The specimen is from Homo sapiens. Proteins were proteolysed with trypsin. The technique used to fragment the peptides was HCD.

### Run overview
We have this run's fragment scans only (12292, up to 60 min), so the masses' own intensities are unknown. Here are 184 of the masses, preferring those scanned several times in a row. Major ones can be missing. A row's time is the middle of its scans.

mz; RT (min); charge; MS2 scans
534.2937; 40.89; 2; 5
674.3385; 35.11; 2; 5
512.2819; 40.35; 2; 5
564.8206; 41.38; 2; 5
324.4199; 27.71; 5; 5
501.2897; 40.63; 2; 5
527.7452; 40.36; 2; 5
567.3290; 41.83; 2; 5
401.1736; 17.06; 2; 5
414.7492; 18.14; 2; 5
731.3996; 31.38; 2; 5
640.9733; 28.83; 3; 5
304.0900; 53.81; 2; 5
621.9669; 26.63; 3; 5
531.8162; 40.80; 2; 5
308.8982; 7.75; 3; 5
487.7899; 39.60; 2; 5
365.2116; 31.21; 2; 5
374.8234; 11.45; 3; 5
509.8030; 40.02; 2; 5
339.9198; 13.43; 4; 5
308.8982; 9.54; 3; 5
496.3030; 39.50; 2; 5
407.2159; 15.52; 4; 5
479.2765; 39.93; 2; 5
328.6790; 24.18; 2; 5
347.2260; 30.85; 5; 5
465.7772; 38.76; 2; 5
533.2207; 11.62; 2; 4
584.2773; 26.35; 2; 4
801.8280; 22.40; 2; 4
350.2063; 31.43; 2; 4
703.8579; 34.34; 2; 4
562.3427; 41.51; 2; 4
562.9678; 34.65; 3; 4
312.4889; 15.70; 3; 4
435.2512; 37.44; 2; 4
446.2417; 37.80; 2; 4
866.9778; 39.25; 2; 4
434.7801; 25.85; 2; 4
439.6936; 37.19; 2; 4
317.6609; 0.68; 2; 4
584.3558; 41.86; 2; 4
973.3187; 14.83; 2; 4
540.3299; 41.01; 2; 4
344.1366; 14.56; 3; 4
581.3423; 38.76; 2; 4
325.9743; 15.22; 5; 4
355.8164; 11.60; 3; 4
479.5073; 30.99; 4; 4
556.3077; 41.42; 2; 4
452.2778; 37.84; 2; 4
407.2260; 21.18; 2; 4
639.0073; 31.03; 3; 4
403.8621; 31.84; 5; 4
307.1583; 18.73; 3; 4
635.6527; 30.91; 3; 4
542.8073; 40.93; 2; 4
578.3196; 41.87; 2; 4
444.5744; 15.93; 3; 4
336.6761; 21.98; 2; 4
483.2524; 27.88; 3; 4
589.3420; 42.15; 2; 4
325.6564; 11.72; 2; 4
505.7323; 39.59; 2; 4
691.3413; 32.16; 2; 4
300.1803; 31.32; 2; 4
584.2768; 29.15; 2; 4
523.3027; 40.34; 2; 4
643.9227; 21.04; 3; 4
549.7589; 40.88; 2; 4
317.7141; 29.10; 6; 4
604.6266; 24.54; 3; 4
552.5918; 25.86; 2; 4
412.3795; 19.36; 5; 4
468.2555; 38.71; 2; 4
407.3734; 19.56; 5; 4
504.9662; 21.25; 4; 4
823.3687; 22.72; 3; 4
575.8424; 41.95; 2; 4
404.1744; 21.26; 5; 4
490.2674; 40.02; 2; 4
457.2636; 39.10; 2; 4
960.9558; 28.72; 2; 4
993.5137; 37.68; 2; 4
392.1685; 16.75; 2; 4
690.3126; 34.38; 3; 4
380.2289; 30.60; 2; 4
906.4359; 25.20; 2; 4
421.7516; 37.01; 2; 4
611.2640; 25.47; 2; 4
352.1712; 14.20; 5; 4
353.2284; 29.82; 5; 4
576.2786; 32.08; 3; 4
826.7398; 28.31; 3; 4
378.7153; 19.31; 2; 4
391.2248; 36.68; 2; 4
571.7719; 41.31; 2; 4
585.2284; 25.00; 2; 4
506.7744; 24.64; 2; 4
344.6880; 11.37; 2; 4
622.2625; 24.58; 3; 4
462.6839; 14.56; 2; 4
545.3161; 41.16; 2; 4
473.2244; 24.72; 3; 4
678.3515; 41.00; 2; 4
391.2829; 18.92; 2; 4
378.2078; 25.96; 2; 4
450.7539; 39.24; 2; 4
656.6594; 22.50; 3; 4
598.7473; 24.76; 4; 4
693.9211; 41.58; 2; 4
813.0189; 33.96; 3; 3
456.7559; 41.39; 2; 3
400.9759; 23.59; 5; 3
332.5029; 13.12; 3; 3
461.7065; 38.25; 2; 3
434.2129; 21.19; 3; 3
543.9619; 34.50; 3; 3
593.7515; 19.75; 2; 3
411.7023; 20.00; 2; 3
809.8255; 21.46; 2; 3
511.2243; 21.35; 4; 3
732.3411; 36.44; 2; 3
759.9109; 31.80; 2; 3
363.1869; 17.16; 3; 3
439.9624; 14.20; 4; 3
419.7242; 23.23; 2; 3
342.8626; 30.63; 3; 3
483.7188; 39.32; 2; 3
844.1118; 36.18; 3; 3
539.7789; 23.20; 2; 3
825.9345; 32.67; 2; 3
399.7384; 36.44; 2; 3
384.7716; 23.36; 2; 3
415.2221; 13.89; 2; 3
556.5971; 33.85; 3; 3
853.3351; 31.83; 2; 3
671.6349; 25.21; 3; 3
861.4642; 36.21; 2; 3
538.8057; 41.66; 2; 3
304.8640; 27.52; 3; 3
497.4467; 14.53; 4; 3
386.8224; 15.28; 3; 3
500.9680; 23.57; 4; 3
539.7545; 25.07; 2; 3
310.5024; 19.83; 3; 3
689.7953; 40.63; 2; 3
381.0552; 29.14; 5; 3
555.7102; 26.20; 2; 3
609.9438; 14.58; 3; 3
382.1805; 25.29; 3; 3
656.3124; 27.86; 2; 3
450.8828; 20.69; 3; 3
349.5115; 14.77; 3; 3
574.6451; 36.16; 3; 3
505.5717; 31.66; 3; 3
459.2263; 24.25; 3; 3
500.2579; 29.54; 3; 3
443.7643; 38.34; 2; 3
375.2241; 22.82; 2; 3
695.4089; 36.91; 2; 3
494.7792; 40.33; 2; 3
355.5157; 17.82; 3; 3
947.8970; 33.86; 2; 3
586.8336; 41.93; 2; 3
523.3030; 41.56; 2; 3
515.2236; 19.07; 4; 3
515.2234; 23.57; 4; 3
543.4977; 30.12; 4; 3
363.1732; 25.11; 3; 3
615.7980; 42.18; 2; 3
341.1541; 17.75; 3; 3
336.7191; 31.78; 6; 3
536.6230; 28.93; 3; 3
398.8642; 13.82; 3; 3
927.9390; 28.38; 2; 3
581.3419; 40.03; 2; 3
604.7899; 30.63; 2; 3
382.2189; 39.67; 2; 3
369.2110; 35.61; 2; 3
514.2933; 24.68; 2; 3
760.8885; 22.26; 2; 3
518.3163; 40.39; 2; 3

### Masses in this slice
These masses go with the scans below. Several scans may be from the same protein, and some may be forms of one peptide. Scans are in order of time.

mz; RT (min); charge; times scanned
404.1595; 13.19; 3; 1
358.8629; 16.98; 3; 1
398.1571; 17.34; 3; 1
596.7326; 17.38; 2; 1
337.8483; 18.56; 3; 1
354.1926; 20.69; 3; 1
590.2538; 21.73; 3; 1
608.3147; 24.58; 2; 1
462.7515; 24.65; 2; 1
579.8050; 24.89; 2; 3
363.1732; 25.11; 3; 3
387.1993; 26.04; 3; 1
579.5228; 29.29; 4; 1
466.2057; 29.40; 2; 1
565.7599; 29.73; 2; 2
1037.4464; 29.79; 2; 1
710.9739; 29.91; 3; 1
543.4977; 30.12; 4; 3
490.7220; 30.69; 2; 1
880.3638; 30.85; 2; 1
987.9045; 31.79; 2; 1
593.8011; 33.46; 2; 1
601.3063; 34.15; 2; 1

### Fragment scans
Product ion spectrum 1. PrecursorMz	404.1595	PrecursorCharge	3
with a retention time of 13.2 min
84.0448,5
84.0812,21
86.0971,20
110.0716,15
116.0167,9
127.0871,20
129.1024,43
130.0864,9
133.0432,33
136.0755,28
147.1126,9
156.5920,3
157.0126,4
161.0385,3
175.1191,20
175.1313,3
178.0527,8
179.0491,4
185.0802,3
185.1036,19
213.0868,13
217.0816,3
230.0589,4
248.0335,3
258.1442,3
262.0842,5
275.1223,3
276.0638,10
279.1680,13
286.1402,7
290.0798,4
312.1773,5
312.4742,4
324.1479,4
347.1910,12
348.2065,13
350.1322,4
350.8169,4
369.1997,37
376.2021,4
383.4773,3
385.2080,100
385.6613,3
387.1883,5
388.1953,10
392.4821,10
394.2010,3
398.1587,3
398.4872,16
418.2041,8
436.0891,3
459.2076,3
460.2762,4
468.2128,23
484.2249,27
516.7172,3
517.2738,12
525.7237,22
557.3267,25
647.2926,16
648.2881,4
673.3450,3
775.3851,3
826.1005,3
Peaks accounted for: 84.0812 (immonium K-NH3), 110.0716 (immonium H), 133.0432 (a1), 136.0755 (immonium Y), 156.5920 (y2^2), 175.1191 (y1), 185.1036 (y3^2), 276.0638 (b2), 312.1773 (y2), 312.4742 (y7^3), 324.1479 (y5^2), 350.8169 (y8^3), 369.1997 (y3), 388.1953 (y6^2), 398.1587 (precursor-H2O^3), 398.4872 (precursor-NH3^3), 436.0891 (b3), 459.2076 (y7-H2O^2), 468.2128 (y7^2), 484.2249 (y4), 516.7172 (y8-H2O^2), 525.7237 (y8^2), 647.2926 (y5), 775.3851 (y6)
Possible identities:
* C(+57.02)N(+0.98)C(+57.02)KYDGHR - 90%

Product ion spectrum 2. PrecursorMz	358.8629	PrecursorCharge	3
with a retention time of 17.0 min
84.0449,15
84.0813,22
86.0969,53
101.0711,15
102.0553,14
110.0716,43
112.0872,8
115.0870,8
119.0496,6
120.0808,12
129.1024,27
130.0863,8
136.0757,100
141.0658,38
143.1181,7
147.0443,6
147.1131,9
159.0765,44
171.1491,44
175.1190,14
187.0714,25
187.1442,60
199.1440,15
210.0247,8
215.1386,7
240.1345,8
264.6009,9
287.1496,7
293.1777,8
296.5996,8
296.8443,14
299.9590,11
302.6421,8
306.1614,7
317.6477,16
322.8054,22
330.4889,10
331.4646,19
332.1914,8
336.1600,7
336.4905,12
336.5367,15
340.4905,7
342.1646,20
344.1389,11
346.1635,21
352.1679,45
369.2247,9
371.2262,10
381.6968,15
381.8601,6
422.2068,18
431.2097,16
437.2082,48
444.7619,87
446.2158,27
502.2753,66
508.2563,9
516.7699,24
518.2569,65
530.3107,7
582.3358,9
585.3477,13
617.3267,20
Peaks accounted for: 112.0872 (immonium R-NH3), 120.0808 (immonium F), 159.0765 (a2), 175.1190 (y1), 187.0714 (b2), 293.1777 (y5^2), 296.8443 (y7^3), 371.2262 (y6^2), 444.7619 (y7^2), 502.2753 (y8^2), 585.3477 (y5)
Possible identities:
* ADFRPK(+57.02)AGR - 70%

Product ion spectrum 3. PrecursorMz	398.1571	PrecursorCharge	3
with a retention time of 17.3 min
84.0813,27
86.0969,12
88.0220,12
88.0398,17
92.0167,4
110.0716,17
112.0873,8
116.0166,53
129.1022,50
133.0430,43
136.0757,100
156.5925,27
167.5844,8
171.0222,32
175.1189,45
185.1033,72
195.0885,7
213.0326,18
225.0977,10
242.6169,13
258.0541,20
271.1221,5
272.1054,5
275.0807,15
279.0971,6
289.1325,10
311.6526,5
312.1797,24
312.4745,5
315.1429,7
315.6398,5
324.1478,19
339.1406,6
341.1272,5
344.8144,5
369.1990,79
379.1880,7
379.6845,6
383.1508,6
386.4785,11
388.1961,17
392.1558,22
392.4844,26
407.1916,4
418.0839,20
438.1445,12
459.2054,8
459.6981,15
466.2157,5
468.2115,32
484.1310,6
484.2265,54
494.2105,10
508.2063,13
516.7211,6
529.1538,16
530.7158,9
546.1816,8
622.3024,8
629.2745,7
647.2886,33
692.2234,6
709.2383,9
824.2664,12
Against scan 1, the neutral mass is about 18.01 Da lighter. Shared peaks include that scan's y3, y3^2, y4, y5, y5^2, y6^2, y7^2 and y7^3. Shifted by that mass, divided by the ion's charge: that scan's b2 to 258.0541, b3 to 418.0839, y8^2 to 516.7211, y8^3 to 344.8144.
Peaks accounted for: 84.0813 (immonium K-NH3), 88.0398 (immonium D), 110.0716 (immonium H), 112.0873 (immonium R-NH3), 133.0430 (a1), 136.0757 (immonium Y), 156.5925 (y2^2), 175.1189 (y1), 185.1033 (y3^2), 195.0885 (int(GH)), 242.6169 (y4^2), 258.0541 (b2), 279.0971 (int(YD)), 289.1325 (int(C(+57.02)K)), 312.1797 (y2), 312.4745 (y7^3), 315.1429 (y5-H2O^2), 324.1478 (y5^2), 344.8144 (y8^3), 369.1990 (y3), 379.1880 (y6-H2O^2), 379.6845 (y6-NH3^2), 388.1961 (y6^2), 392.1558 (precursor-H2O^3), 392.4844 (precursor-NH3^3), 407.1916 (int(KYD)), 418.0839 (b3), 459.2054 (y7-H2O^2), 459.6981 (y7-NH3^2), 466.2157 (y4-H2O), 468.2115 (y7^2), 484.2265 (y4), 508.2063 (y8-NH3^2), 516.7211 (y8^2), 529.1538 (b4-NH3), 546.1816 (b4), 629.2745 (y5-H2O), 647.2886 (y5), 692.2234 (b5-NH3), 709.2383 (b5), 824.2664 (b6)
Possible identities:
* C(+57.02)N(-17.03)C(+57.02)KYDGHR - 85%

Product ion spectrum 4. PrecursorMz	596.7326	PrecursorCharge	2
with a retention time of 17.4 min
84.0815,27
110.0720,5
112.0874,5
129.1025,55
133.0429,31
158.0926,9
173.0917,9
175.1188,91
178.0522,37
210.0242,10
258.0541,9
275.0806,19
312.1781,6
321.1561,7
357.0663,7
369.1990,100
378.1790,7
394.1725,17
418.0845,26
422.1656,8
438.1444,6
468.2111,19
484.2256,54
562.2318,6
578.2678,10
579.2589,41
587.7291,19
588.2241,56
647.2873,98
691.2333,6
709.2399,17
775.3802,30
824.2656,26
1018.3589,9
Same neutral mass as scan 3, in a different charge state and at about the same time. Recurring here: scan 3's b5, b6, y1, y2, y3, y4, y5 and y7^2.
Peaks accounted for: 84.0815 (immonium K-NH3), 110.0720 (immonium H), 112.0874 (immonium R-NH3), 133.0429 (a1), 158.0926 (y1-NH3), 175.1188 (y1), 258.0541 (b2), 312.1781 (y2), 369.1990 (y3), 418.0845 (b3), 468.2111 (y7^2), 484.2256 (y4), 587.7291 (precursor-H2O^2), 588.2241 (precursor-NH3^2), 647.2873 (y5), 691.2333 (b5-H2O), 709.2399 (b5), 775.3802 (y6), 824.2656 (b6), 1018.3589 (b8)
Possible identities:
* C(+57.02)N(-17.03)C(+57.02)KYDGHR - 90%

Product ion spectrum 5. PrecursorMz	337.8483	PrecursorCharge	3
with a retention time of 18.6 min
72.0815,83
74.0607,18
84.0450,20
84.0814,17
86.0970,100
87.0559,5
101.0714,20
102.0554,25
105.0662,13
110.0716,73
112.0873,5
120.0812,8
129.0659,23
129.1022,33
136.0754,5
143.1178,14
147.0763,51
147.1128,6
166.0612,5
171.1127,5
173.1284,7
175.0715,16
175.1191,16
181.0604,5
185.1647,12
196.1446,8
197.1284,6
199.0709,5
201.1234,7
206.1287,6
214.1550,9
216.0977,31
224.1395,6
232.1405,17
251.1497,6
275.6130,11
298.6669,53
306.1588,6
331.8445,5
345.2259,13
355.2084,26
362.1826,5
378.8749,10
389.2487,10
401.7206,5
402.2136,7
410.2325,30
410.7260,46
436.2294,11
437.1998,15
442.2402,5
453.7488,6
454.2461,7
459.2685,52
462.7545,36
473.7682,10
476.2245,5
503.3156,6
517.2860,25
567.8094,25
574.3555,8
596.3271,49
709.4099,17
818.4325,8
Peaks accounted for: 84.0450 (immonium Q-NH3), 86.0970 (immonium L/I), 87.0559 (immonium N), 101.0714 (immonium Q), 110.0716 (immonium H), 112.0873 (immonium R-NH3), 143.1178 (int(LG-CO)), 147.0763 (a2), 171.1127 (int(LG)), 175.0715 (b2), 175.1191 (y1), 216.0977 (int(SQ)), 232.1405 (y2), 251.1497 (int(IH)), 298.6669 (y5^2), 331.8445 (precursor-H2O^3), 345.2259 (y3), 355.2084 (y6^2), 410.7260 (y7-NH3^2), 442.2402 (y4-NH3), 453.7488 (y8-H2O^2), 454.2461 (y8-NH3^2), 459.2685 (y4), 462.7545 (y8^2), 596.3271 (y5), 709.4099 (y6)
Possible identities:
* SSQIHNLGR - 99%

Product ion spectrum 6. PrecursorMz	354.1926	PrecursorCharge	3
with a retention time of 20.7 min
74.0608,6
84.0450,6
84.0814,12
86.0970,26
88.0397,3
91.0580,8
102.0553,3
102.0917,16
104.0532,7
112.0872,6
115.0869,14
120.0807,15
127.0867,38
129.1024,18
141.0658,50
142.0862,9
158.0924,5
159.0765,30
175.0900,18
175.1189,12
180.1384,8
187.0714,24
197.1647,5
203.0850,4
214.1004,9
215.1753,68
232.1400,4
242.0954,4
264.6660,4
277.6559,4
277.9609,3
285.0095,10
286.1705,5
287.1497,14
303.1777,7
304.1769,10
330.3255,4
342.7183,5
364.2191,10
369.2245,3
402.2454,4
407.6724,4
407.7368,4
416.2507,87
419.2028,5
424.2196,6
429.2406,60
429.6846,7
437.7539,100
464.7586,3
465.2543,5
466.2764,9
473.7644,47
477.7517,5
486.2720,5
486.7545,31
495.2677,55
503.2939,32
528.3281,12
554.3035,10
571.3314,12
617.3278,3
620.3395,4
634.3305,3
Peaks accounted for: 88.0397 (immonium D), 112.0872 (immonium R-NH3), 120.0807 (immonium F), 158.0924 (y1-NH3), 159.0765 (a2), 175.1189 (y1), 187.0714 (b2), 232.1400 (y2), 277.6559 (y5-NH3^2), 286.1705 (y5^2), 303.1777 (y3), 364.2191 (y6^2), 419.2028 (int(DFR)), 429.2406 (y7-NH3^2), 437.7539 (y7^2), 486.7545 (y8-NH3^2), 495.2677 (y8^2), 554.3035 (y5-NH3), 571.3314 (y5)
Possible identities:
* ADFRPK(+43.01)AGR - 85%

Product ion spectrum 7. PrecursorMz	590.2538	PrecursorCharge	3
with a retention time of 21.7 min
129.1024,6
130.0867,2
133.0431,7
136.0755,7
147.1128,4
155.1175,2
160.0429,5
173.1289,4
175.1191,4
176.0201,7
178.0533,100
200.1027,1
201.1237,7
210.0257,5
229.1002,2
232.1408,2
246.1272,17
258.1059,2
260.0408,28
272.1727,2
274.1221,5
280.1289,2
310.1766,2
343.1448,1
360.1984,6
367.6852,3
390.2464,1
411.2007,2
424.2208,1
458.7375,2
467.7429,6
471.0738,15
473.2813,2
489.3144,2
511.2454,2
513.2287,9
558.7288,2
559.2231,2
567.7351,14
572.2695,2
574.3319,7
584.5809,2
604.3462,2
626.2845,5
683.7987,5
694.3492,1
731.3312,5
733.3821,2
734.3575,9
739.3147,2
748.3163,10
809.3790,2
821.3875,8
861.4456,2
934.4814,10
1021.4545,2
Peaks accounted for: 133.0431 (a1), 175.1191 (y1), 246.1272 (a2), 274.1221 (b2), 390.2464 (y3), 489.3144 (y4), 511.2454 (y8^2), 584.5809 (precursor-NH3^3), 604.3462 (y5), 626.2845 (y10^2), 683.7987 (y11^2), 733.3821 (y6), 739.3147 (y12-H2O^2), 748.3163 (y12^2), 861.4456 (y7)
Possible identities:
* C(+57.02)LEDTEC(+57.02)QEDVSKR - 99%

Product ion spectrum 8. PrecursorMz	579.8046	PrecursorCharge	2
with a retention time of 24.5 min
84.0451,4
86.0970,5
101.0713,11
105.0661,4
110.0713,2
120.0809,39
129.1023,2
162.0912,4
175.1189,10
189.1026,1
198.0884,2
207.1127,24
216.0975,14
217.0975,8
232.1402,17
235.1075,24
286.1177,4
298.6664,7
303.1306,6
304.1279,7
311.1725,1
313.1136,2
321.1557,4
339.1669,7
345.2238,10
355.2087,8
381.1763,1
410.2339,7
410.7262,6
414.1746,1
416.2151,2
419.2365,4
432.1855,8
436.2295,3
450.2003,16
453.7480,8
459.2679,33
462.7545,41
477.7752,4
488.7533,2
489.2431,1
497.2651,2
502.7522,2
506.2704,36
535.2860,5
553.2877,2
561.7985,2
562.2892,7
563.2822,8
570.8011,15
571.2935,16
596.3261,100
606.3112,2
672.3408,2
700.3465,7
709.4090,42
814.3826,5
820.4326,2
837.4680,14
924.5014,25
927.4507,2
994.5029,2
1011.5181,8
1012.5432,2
Compared with scan 5, this peptide measures about 147.07 Da heavier. Shared peaks include that scan's y2, y3, y4, y5, y5^2, y6, y6^2 and y8^2.
Peaks accounted for: 84.0451 (immonium Q-NH3), 86.0970 (immonium L/I), 101.0713 (immonium Q), 110.0713 (immonium H), 120.0809 (immonium F), 175.1189 (y1), 198.0884 (int(SQ-H2O)), 207.1127 (a2), 216.0975 (int(SQ)), 217.0975 (b2-H2O), 232.1402 (y2), 235.1075 (b2), 298.6664 (y5^2), 303.1306 (int(SSQ)), 304.1279 (b3-H2O), 345.2238 (y3), 355.2087 (y6^2), 410.7262 (y7-NH3^2), 416.2151 (int(SSQI)), 419.2365 (y7^2), 432.1855 (b4-H2O), 450.2003 (b4), 453.7480 (y8-H2O^2), 459.2679 (y4), 462.7545 (y8^2), 497.2651 (y9-H2O^2), 506.2704 (y9^2), 535.2860 (a5), 563.2822 (b5), 570.8011 (precursor-H2O^2), 571.2935 (precursor-NH3^2), 596.3261 (y5), 700.3465 (b6), 709.4090 (y6), 814.3826 (b7), 837.4680 (y7), 924.5014 (y8), 994.5029 (y9-NH3)
Possible identities:
* FSSQIHNLGR - 99%

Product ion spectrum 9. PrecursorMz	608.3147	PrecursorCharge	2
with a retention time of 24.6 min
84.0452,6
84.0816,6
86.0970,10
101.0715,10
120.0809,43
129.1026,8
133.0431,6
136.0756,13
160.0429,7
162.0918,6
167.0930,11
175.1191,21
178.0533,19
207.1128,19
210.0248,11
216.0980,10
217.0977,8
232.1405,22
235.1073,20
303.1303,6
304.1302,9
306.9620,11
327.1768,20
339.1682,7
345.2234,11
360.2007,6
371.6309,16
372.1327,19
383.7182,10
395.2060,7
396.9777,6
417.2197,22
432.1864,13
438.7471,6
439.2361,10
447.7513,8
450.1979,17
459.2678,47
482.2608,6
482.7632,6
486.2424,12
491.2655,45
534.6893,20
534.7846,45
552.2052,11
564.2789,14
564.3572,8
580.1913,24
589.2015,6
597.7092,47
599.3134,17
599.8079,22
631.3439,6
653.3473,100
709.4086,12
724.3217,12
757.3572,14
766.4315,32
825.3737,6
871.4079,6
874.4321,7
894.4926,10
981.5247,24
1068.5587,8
Against scan 8, the neutral mass is about 57.02 Da heavier. The peaks in common include that scan's b2, b4, y1, y2, y3 and y4. Shifted by that mass, divided by the ion's charge: scan 8's b6 to 757.3572, b7 to 871.4079, y5 to 653.3473, y5^2 to 327.1768, y6 to 766.4315.
Peaks accounted for: 84.0452 (immonium Q-NH3), 86.0970 (immonium L/I), 101.0715 (immonium Q), 120.0809 (immonium F), 175.1191 (y1), 207.1128 (a2), 216.0980 (int(SQ)), 217.0977 (b2-H2O), 232.1405 (y2), 235.1073 (b2), 303.1303 (int(SSQ)), 304.1302 (b3-H2O), 327.1768 (y5^2), 345.2234 (y3), 383.7182 (y6^2), 432.1864 (b4-H2O), 439.2361 (y7-NH3^2), 447.7513 (y7^2), 450.1979 (b4), 459.2678 (y4), 482.2608 (y8-H2O^2), 482.7632 (y8-H2O^2 isotope), 491.2655 (y8^2), 534.7846 (y9^2), 599.3134 (precursor-H2O^2), 599.8079 (precursor-NH3^2), 653.3473 (y5), 757.3572 (b6), 766.4315 (y6), 871.4079 (b7), 894.4926 (y7), 981.5247 (y8), 1068.5587 (y9)
Possible identities:
* FSSQIH(+57.02)NLGR - 90%

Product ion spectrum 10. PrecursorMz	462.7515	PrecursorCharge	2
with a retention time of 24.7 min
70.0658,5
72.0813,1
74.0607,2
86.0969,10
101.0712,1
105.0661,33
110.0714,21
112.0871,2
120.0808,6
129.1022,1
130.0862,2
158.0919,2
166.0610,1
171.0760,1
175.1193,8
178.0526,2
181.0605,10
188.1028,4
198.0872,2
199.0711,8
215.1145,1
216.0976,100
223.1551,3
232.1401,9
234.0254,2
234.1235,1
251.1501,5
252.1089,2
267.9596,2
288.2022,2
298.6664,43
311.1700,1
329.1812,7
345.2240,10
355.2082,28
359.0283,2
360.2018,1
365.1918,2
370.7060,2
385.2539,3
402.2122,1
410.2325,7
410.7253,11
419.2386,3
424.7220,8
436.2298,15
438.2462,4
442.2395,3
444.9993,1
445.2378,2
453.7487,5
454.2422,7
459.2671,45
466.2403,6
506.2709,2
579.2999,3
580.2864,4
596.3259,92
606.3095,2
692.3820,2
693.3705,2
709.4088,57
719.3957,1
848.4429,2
Relative to scan 5, the neutral mass is about 87.03 Da lighter. The peaks in common include scan 5's y1, y2, y3, y4, y5, y5^2, y6 and y6^2. Moved by the same mass, divided by the ion's charge: that scan's y8^2 to 419.2386 (y7^2 here).
Peaks accounted for: 86.0969 (immonium L/I), 101.0712 (immonium Q), 110.0714 (immonium H), 112.0871 (immonium R-NH3), 158.0919 (y1-NH3), 175.1193 (y1), 188.1028 (a2), 198.0872 (b2-H2O), 199.0711 (b2-NH3), 215.1145 (y2-NH3), 216.0976 (b2), 223.1551 (int(IH-CO)), 232.1401 (y2), 251.1501 (int(IH)), 252.1089 (int(HN)), 298.6664 (y5^2), 311.1700 (b3-H2O), 329.1812 (b3), 345.2240 (y3), 355.2082 (y6^2), 365.1918 (int(IHN)), 410.7253 (y7-NH3^2), 419.2386 (y7^2), 438.2462 (a4), 442.2395 (y4-NH3), 453.7487 (precursor-H2O^2), 454.2422 (precursor-NH3^2), 459.2671 (y4), 466.2403 (b4), 579.2999 (y5-NH3), 580.2864 (b5), 596.3259 (y5), 692.3820 (y6-NH3), 693.3705 (b6), 709.4088 (y6)
Possible identities:
* SQIHNLGR - 99%

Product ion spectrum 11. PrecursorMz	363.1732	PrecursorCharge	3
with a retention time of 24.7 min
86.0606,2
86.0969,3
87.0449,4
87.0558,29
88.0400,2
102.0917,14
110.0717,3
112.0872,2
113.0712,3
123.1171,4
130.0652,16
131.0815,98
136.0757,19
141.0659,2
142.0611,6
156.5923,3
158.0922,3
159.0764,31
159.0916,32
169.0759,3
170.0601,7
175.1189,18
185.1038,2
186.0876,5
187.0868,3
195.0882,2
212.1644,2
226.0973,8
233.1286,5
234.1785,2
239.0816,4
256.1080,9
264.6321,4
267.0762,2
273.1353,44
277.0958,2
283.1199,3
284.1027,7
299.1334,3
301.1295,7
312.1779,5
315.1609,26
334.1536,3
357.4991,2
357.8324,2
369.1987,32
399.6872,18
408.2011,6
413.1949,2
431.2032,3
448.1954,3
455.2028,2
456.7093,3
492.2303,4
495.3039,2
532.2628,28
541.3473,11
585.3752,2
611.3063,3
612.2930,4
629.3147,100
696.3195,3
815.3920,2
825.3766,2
Peaks accounted for: 87.0558 (immonium N), 110.0717 (immonium H), 112.0872 (immonium R-NH3), 131.0815 (a2), 136.0757 (immonium Y), 141.0659 (b2-H2O), 156.5923 (y2^2), 158.0922 (y1-NH3), 159.0764 (b2), 159.0916 (immonium W), 175.1189 (y1), 185.1038 (y3^2), 186.0876 (int(AN)), 195.0882 (int(GH)), 273.1353 (int(NW-CO)), 301.1295 (int(NW)), 312.1779 (y2), 315.1609 (y5^2), 357.4991 (precursor-NH3^3), 357.8324 (precursor-NH3^3 isotope), 369.1987 (y3), 399.6872 (y6-NH3^2), 408.2011 (y6^2), 448.1954 (b8-H2O^2), 455.2028 (int(PYGH)), 456.7093 (y7-NH3^2), 492.2303 (y8-NH3^2), 532.2628 (y4), 612.2930 (y5-NH3), 629.3147 (y5), 815.3920 (y6)
Possible identities:
* SANWPYGHR - 99%

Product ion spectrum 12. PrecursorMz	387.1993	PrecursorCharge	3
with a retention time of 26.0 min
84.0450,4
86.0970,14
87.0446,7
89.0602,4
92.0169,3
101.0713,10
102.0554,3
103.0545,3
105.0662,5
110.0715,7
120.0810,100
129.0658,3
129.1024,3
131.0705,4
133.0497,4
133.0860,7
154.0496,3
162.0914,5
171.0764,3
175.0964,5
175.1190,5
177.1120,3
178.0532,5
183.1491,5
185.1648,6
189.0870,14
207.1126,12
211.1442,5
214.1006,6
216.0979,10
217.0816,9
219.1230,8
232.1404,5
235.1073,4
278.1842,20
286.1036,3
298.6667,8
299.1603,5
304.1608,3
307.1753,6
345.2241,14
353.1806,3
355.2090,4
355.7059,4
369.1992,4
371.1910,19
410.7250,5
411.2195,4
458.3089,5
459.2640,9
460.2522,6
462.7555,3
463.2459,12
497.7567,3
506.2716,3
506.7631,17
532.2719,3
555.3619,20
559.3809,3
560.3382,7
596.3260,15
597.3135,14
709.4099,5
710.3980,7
Relative to scan 8, this peptide measures about 0.98 Da heavier. The peaks in common include scan 8's y1, y2, y3, y4, y5, y5^2, y6 and y6^2. Shifted by that mass, divided by the ion's charge: that scan's y8^2 to 463.2459, y9^2 to 506.7631.
Peaks accounted for: 86.0970 (immonium L/I), 110.0715 (immonium H), 120.0810 (immonium F), 175.1190 (y1), 189.0870 (int(SQ(+0.98)-CO)), 207.1126 (a2), 217.0816 (int(SQ(+0.98))), 232.1404 (y2), 235.1073 (b2), 298.6667 (y5^2), 345.2241 (y3), 355.2090 (y6^2), 411.2195 (y7-NH3^2), 459.2640 (y4), 463.2459 (y8^2), 497.7567 (y9-H2O^2), 506.7631 (y9^2), 596.3260 (y5), 709.4099 (y6)
Possible identities:
* FSSQ(+0.98)IHNLGR - 60%
* FSSQIHN(+0.98)LGR - 35%
Too few site-determining ions to place the modification firmly.

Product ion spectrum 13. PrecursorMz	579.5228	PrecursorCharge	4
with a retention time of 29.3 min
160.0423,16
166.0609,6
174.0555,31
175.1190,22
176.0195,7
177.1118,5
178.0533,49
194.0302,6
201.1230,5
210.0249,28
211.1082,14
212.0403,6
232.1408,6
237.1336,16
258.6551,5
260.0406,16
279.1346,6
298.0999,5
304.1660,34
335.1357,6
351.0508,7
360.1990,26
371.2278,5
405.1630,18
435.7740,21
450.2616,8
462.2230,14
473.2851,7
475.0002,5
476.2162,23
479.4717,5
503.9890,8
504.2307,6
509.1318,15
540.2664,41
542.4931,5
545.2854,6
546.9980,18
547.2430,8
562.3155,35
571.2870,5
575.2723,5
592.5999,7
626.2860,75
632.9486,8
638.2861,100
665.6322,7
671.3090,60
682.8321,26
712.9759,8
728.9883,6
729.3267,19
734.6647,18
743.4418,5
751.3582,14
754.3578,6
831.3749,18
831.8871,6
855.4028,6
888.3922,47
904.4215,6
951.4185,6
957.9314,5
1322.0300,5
Peaks accounted for: 175.1190 (y1), 237.1336 (int(VH)), 258.6551 (y4^2), 304.1660 (b2), 476.2162 (b7^2), 540.2664 (y9^2), 575.2723 (precursor-NH3^4), 592.5999 (y15^3), 626.2860 (y11^2), 638.2861 (y16^3), 671.3090 (y17^3), 682.8321 (y12^2), 734.6647 (y18^3), 751.3582 (y13^2), 831.3749 (y14^2), 888.3922 (y15^2), 951.4185 (b7)
Possible identities:
* IW(+3.99)VHNC(+57.02)HIGDAFSEEANRR - 85%

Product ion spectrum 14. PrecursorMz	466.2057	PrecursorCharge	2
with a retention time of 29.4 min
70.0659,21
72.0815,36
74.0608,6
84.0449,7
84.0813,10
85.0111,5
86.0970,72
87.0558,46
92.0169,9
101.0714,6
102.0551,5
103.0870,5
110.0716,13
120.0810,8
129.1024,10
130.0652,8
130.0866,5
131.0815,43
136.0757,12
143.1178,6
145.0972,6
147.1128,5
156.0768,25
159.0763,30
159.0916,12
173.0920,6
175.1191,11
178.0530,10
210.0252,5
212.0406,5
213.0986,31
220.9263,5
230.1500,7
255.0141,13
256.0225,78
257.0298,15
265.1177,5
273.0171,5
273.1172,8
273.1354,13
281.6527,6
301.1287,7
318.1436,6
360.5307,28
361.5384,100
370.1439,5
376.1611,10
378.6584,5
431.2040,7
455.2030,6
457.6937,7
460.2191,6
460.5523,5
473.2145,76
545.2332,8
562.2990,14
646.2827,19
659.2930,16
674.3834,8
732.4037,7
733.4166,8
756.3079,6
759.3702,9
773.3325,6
Compared with scan 11, this peptide measures about 156.10 Da lighter. Shared peaks include scan 11's b2. Shifted by that mass: scan 11's y2 to 156.0768 (y1 here), y3 to 213.0986 (y2 here), y4 to 376.1611 (y3 here), y5 to 473.2145 (y4 here), y6 to 659.2930 (y5 here).
Peaks accounted for: 70.0659 (immonium P), 87.0558 (immonium N), 110.0716 (immonium H), 131.0815 (a2), 136.0757 (immonium Y), 156.0768 (y1), 159.0763 (b2), 159.0916 (immonium W), 213.0986 (y2), 273.1172 (b3), 318.1436 (int(PYG)), 376.1611 (y3), 378.6584 (y6-NH3^2), 455.2030 (y4-H2O), 457.6937 (precursor-NH3^2), 473.2145 (y4), 659.2930 (y5), 756.3079 (y6-NH3), 773.3325 (y6)
Possible identities:
* SANWPYGH - 99%

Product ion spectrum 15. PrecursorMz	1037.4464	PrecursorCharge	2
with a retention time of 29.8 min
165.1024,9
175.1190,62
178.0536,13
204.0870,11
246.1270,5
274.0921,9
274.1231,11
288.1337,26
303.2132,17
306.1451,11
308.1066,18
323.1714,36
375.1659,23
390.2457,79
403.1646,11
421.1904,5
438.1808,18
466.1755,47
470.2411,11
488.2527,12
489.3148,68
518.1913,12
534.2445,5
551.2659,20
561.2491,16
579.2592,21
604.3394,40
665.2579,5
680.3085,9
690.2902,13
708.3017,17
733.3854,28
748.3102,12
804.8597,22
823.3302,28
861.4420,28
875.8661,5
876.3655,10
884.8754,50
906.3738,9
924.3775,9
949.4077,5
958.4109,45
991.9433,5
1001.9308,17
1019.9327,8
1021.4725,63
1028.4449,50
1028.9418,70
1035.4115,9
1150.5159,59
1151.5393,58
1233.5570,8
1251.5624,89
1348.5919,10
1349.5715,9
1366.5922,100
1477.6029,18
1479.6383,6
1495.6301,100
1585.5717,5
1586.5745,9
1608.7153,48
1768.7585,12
Relative to scan 7, the neutral mass is about 305.14 Da heavier. Shared peaks include scan 7's y1, y3, y4, y5, y6 and y7. Moved by the same mass: scan 7's b2 to 579.2592 (b5 here).
Peaks accounted for: 175.1190 (y1), 246.1270 (int(C(+57.02)L-CO)), 274.1231 (int(C(+57.02)L)), 288.1337 (b3-H2O), 303.2132 (y2), 306.1451 (b3), 308.1066 (int(FC(+57.02))), 390.2457 (y3), 403.1646 (int(C(+57.02)LE)), 421.1904 (int(FC(+57.02)L)), 438.1808 (a4), 466.1755 (b4), 489.3148 (y4), 518.1913 (int(C(+57.02)LED)), 551.2659 (a5), 561.2491 (b5-H2O), 579.2592 (b5), 604.3394 (y5), 680.3085 (a6), 690.2902 (b6-H2O), 708.3017 (b6), 733.3854 (y6), 804.8597 (y13^2), 823.3302 (b7), 861.4420 (y7), 875.8661 (y14-H2O^2), 876.3655 (y14-NH3^2), 884.8754 (y14^2), 906.3738 (b8-H2O), 924.3775 (b8), 949.4077 (y15-H2O^2), 958.4109 (y15^2), 1001.9308 (y16^2), 1021.4725 (y8), 1028.4449 (precursor-H2O^2), 1028.9418 (precursor-NH3^2), 1035.4115 (b9-H2O), 1150.5159 (y9), 1233.5570 (y10-H2O), 1251.5624 (y10), 1349.5715 (y11-NH3), 1366.5922 (y11), 1495.6301 (y12), 1585.5717 (b13), 1586.5745 (b13 isotope), 1608.7153 (y13), 1768.7585 (y14)
Possible identities:
* ASFC(+57.02)LEDTEC(+57.02)QEDVSKR - 99%

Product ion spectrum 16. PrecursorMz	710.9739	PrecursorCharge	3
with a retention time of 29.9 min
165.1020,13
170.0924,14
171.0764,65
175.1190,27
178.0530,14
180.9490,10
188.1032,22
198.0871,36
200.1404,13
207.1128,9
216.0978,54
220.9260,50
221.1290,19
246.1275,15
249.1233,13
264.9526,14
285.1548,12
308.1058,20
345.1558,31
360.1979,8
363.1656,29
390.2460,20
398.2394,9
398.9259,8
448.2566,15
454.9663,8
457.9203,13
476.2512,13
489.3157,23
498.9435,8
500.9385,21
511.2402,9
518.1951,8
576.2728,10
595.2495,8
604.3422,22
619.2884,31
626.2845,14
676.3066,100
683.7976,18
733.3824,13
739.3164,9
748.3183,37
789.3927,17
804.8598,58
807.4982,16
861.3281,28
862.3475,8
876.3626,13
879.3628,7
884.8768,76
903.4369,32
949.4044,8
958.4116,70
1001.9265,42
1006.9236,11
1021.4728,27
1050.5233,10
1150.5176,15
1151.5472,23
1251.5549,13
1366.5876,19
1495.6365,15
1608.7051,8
Relative to scan 15, the neutral mass is about 57.02 Da heavier. Recurring here: that scan's y10, y11, y12, y13, y13^2, y14^2, y15^2 and y16^2. Shifted by that mass: scan 15's b3 to 363.1656.
Peaks accounted for: 175.1190 (y1), 188.1032 (a2), 198.0871 (b2-H2O), 216.0978 (b2), 308.1058 (int(FC(+57.02))), 345.1558 (b3-H2O), 363.1656 (b3), 390.2460 (y3), 489.3157 (y4), 511.2402 (y8^2), 518.1951 (int(C(+57.02)LED)), 604.3422 (y5), 626.2845 (y10^2), 683.7976 (y11^2), 733.3824 (y6), 739.3164 (y12-H2O^2), 748.3183 (y12^2), 804.8598 (y13^2), 862.3475 (b7-H2O), 876.3626 (y14-NH3^2), 884.8768 (y14^2), 949.4044 (y15-H2O^2), 958.4116 (y15^2), 1001.9265 (y16^2), 1021.4728 (y8), 1150.5176 (y9), 1251.5549 (y10), 1366.5876 (y11), 1495.6365 (y12), 1608.7051 (y13)
Possible identities:
* (+57.02)-ASFC(+57.02)LEDTEC(+57.02)QEDVSKR - 85%

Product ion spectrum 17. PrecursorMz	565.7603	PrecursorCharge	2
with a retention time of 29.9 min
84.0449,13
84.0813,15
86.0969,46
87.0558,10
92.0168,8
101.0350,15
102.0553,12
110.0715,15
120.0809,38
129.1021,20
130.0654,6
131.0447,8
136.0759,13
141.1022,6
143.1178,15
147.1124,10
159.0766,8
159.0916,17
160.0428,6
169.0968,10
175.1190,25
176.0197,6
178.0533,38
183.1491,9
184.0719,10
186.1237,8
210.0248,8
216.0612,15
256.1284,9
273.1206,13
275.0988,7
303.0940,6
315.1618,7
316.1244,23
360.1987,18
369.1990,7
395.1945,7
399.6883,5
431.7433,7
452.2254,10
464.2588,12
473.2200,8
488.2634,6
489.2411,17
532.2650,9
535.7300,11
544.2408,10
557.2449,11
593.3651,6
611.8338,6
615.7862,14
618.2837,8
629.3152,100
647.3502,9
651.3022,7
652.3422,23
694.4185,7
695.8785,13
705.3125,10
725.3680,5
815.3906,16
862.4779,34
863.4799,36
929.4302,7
Compared with scan 11, the neutral mass is about 43.01 Da heavier. The peaks in common include scan 11's y1, y3, y4, y5, y5^2 and y6.
Peaks accounted for: 87.0558 (immonium N), 110.0715 (immonium H), 131.0447 (b1), 136.0759 (immonium Y), 159.0916 (immonium W), 175.1190 (y1), 184.0719 (b2-H2O), 315.1618 (y5^2), 316.1244 (b3), 369.1990 (y3), 399.6883 (y6-NH3^2), 532.2650 (y4), 557.2449 (precursor-NH3^2), 629.3152 (y5), 815.3906 (y6), 929.4302 (y7)
Possible identities:
* (+43.01)-SANWPYGHR - 90%

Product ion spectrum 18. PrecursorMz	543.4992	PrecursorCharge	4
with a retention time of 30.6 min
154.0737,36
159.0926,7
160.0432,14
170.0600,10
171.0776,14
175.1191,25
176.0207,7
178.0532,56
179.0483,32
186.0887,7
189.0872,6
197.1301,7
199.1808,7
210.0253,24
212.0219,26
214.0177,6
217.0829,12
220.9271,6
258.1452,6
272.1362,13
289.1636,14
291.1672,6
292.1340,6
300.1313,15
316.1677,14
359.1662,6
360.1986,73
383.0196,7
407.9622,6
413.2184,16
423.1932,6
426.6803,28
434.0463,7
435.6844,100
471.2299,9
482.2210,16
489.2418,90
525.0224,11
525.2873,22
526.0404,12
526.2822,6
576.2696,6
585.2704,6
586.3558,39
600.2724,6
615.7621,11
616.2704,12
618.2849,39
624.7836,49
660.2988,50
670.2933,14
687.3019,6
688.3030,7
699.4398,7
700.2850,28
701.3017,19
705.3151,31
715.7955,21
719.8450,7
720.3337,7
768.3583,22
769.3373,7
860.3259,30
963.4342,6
Peaks accounted for: 159.0926 (immonium W), 175.1191 (y1), 272.1362 (y2-NH3), 289.1636 (y2), 316.1677 (b2), 360.1986 (y3), 471.2299 (y4-H2O), 482.2210 (b7^2), 489.2418 (y4), 600.2724 (y5-H2O), 616.2704 (b10-NH3^2), 618.2849 (y5), 624.7836 (b10^2), 660.2988 (b11^2), 687.3019 (y6-H2O), 705.3151 (y6), 768.3583 (b13-H2O^2), 963.4342 (b7)
Possible identities:
* IW(+15.99)VHNC(+57.02)HIGDAFSEEANR - 70%

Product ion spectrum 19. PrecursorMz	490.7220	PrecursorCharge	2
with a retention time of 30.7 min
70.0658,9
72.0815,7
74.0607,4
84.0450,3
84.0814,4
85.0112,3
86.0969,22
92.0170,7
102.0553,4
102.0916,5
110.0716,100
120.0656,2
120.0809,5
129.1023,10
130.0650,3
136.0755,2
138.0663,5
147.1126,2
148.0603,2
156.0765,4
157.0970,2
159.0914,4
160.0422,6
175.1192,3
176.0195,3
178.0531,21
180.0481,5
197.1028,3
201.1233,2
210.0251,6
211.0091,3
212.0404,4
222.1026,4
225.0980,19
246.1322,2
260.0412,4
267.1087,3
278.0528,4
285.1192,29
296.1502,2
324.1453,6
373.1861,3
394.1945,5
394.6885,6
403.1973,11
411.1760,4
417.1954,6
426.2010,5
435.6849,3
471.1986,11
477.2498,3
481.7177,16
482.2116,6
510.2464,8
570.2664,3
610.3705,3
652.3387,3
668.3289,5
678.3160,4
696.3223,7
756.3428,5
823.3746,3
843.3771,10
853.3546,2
Peaks accounted for: 72.0815 (immonium V), 84.0450 (immonium E-H2O), 102.0553 (immonium E), 110.0716 (immonium H), 148.0603 (y1), 159.0914 (immonium W), 197.1028 (a2), 225.0980 (b2), 267.1087 (y2-H2O), 285.1192 (y2), 296.1502 (int(WH-CO)), 324.1453 (int(WH)), 373.1861 (int(SWV)), 411.1760 (b3), 417.1954 (b6^2), 471.1986 (y3), 481.7177 (precursor-H2O^2), 482.2116 (precursor-NH3^2), 510.2464 (b4), 570.2664 (y4), 668.3289 (a5), 678.3160 (b5-H2O), 696.3223 (b5), 756.3428 (y5), 843.3771 (y6)
Possible identities:
* HSWVWHE - 99%

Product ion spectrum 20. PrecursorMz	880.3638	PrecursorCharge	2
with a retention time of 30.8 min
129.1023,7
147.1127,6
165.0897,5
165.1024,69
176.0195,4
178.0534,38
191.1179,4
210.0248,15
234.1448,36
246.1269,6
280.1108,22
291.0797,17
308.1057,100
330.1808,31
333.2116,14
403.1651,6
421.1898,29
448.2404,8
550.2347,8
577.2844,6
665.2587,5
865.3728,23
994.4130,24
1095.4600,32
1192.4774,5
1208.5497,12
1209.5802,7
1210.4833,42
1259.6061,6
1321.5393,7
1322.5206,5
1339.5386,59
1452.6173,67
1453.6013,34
Peaks accounted for: 129.1023 (y1-H2O), 147.1127 (y1), 234.1448 (y2), 280.1108 (a2), 308.1057 (b2), 333.2116 (y3), 403.1651 (int(C(+57.02)LE)), 421.1898 (b3), 448.2404 (y4), 550.2347 (b4), 577.2844 (y5), 665.2587 (b5), 865.3728 (y7), 994.4130 (y8), 1095.4600 (y9), 1192.4774 (y10-H2O), 1210.4833 (y10), 1339.5386 (y11), 1452.6173 (y12)
Possible identities:
* FC(+57.02)LEDTEC(+57.02)QEDVSK - 99%

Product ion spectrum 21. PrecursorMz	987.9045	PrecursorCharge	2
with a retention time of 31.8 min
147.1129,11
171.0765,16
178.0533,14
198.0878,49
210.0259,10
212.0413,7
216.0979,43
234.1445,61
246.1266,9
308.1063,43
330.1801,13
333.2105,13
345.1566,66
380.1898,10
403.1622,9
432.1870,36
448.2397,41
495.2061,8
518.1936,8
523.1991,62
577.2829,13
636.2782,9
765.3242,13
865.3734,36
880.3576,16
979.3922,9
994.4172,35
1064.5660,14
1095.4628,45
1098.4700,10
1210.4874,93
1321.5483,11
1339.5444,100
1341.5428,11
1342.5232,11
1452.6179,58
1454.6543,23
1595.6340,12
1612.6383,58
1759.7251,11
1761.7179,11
Relative to scan 16, the neutral mass is about 156.11 Da lighter. Recurring here: that scan's b2. Shifted by that mass: that scan's y3 to 234.1445 (y2 here), y4 to 333.2105 (y3 here), y5 to 448.2397 (y4 here), y6 to 577.2829 (y5 here), y8 to 865.3734 (y7 here).
Peaks accounted for: 147.1129 (y1), 198.0878 (b2-H2O), 216.0979 (b2), 234.1445 (y2), 308.1063 (int(FC(+57.02))), 333.2105 (y3), 345.1566 (b3-H2O), 403.1622 (int(C(+57.02)LE)), 448.2397 (y4), 495.2061 (a4), 518.1936 (int(C(+57.02)LED)), 523.1991 (b4), 577.2829 (y5), 636.2782 (b5), 765.3242 (b6), 865.3734 (y7), 880.3576 (b7), 979.3922 (precursor-NH3^2), 994.4172 (y8), 1095.4628 (y9), 1210.4874 (y10), 1339.5444 (y11), 1452.6179 (y12), 1595.6340 (y13-NH3), 1612.6383 (y13), 1759.7251 (y14)
Possible identities:
* (+57.02)-ASFC(+57.02)LEDTEC(+57.02)QEDVSK - 70%

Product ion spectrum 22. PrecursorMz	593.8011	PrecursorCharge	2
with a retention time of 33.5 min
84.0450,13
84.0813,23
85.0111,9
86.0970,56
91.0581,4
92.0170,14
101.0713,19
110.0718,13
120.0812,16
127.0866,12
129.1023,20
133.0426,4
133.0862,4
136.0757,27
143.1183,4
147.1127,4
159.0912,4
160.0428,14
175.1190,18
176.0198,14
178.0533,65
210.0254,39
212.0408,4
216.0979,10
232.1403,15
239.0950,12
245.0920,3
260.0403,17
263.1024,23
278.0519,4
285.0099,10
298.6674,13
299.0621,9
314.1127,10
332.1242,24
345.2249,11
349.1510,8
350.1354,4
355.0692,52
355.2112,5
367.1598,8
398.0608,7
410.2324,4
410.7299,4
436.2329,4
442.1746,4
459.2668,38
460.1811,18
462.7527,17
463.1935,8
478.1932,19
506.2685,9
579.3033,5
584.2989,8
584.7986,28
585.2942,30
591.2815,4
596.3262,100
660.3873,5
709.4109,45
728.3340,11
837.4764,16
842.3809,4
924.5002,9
Relative to scan 8, this peptide measures about 27.99 Da heavier. The peaks in common include scan 8's y5, y5^2, y6, y6^2, y7, y8, y8^2 and y9^2. Shifted by that mass: that scan's b2 to 263.1024, b4 to 478.1932, b5 to 591.2815, b6 to 728.3340, b7 to 842.3809.
Peaks accounted for: 84.0450 (immonium Q-NH3), 86.0970 (immonium L/I), 101.0713 (immonium Q), 110.0718 (immonium H), 120.0812 (immonium F), 175.1190 (y1), 216.0979 (int(SQ)), 232.1403 (y2), 245.0920 (b2-H2O), 263.1024 (b2), 298.6674 (y5^2), 332.1242 (b3-H2O), 345.2249 (y3), 350.1354 (b3), 355.2112 (y6^2), 410.7299 (y7-NH3^2), 459.2668 (y4), 460.1811 (b4-H2O), 462.7527 (y8^2), 478.1932 (b4), 506.2685 (y9^2), 579.3033 (y5-NH3), 584.7986 (precursor-H2O^2), 585.2942 (precursor-NH3^2), 591.2815 (b5), 596.3262 (y5), 709.4109 (y6), 728.3340 (b6), 837.4764 (y7), 842.3809 (b7), 924.5002 (y8)
Possible identities:
* (+27.99)-FSSQIHNLGR - 90%

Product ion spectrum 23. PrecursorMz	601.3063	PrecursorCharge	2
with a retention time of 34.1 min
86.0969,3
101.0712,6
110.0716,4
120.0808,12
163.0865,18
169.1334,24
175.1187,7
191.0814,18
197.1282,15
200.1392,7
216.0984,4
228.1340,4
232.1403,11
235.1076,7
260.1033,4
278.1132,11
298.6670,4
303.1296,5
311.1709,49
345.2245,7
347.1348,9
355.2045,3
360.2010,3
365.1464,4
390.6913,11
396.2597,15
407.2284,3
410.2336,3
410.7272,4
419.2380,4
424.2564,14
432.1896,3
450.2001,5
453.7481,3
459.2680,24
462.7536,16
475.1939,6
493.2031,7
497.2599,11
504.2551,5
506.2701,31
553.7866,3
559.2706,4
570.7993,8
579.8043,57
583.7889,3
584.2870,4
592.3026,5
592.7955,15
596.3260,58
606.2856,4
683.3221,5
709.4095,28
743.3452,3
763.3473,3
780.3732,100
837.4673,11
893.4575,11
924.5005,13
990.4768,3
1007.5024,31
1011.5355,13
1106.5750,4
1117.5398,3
Relative to scan 9, this peptide measures about 14.02 Da lighter. Shared peaks include scan 9's y1, y2, y3 and y4. Shifted by that mass: that scan's b6 to 743.3452.
Peaks accounted for: 86.0969 (immonium L/I), 101.0712 (immonium Q), 110.0716 (immonium H), 120.0808 (immonium F), 163.0865 (a1), 175.1187 (y1), 191.0814 (b1), 200.1392 (int(NL-CO)), 216.0984 (int(SQ)), 228.1340 (int(NL)), 232.1403 (y2), 260.1033 (b2-H2O), 278.1132 (b2), 298.6670 (y5^2), 303.1296 (int(SSQ)), 345.2245 (y3), 347.1348 (b3-H2O), 355.2045 (y6^2), 365.1464 (b3), 410.7272 (y7-NH3^2), 419.2380 (y7^2), 453.7481 (y8-H2O^2), 459.2680 (y4), 462.7536 (y8^2), 475.1939 (b4-H2O), 493.2031 (b4), 497.2599 (y9-H2O^2), 506.2701 (y9^2), 592.3026 (precursor-H2O^2), 592.7955 (precursor-NH3^2), 596.3260 (y5), 606.2856 (b5), 709.4095 (y6), 743.3452 (b6), 837.4673 (y7), 924.5005 (y8), 1011.5355 (y9)
Possible identities:
* (+43.01)-FSSQIHNLGR - 90%

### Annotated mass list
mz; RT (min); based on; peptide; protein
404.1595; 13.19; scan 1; C(+57.02)N(+0.98)C(+57.02)KYDGHR; LOXL3
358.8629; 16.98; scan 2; ADFRPK(+57.02)AGR (uncertain); LOXL3, if the peptide is right
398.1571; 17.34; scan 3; C(+57.02)N(-17.03)C(+57.02)KYDGHR; LOXL3
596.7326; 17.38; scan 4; C(+57.02)N(-17.03)C(+57.02)KYDGHR; LOXL3
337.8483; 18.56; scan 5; SSQIHNLGR; LOXL3
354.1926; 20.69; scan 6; ADFRPK(+43.01)AGR; LOXL3
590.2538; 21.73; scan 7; C(+57.02)LEDTEC(+57.02)QEDVSKR; LOXL3
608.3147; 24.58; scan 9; FSSQIH(+57.02)NLGR; LOXL3
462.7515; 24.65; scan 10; SQIHNLGR; LOXL3
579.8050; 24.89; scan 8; FSSQIHNLGR; LOXL3
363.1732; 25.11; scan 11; SANWPYGHR; LOXL3
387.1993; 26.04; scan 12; FSSQ(+0.98)IHNLGR (site uncertain); LOXL3
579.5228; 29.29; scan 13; IW(+3.99)VHNC(+57.02)HIGDAFSEEANRR; LOXL3
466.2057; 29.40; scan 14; SANWPYGH; LOXL3
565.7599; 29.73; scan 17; (+43.01)-SANWPYGHR; LOXL3
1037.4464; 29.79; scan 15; ASFC(+57.02)LEDTEC(+57.02)QEDVSKR; LOXL3
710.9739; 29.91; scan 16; (+57.02)-ASFC(+57.02)LEDTEC(+57.02)QEDVSKR; LOXL3
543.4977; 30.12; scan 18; IW(+15.99)VHNC(+57.02)HIGDAFSEEANR (uncertain); LOXL3, if the peptide is right
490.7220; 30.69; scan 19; HSWVWHE; LOXL3
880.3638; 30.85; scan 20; FC(+57.02)LEDTEC(+57.02)QEDVSK; LOXL3
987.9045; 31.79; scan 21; (+57.02)-ASFC(+57.02)LEDTEC(+57.02)QEDVSK (uncertain); LOXL3, if the peptide is right
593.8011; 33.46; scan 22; (+27.99)-FSSQIHNLGR; LOXL3
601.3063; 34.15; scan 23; (+43.01)-FSSQIHNLGR; LOXL3

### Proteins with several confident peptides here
- Scans 1, 3, 4, 5, 6, 7, 8, 9, 10, 11, 12, 13, 14, 15, 16, 17, 19, 20, 22 and 23: 12 peptides of Lysyl oxidase homolog 3 (LOXL3, P58215). These scans cover residues 567-575, 580-605, 635-651 and 713-740 of its 753 residues. Scans 2, 18 and 21 may belong here too.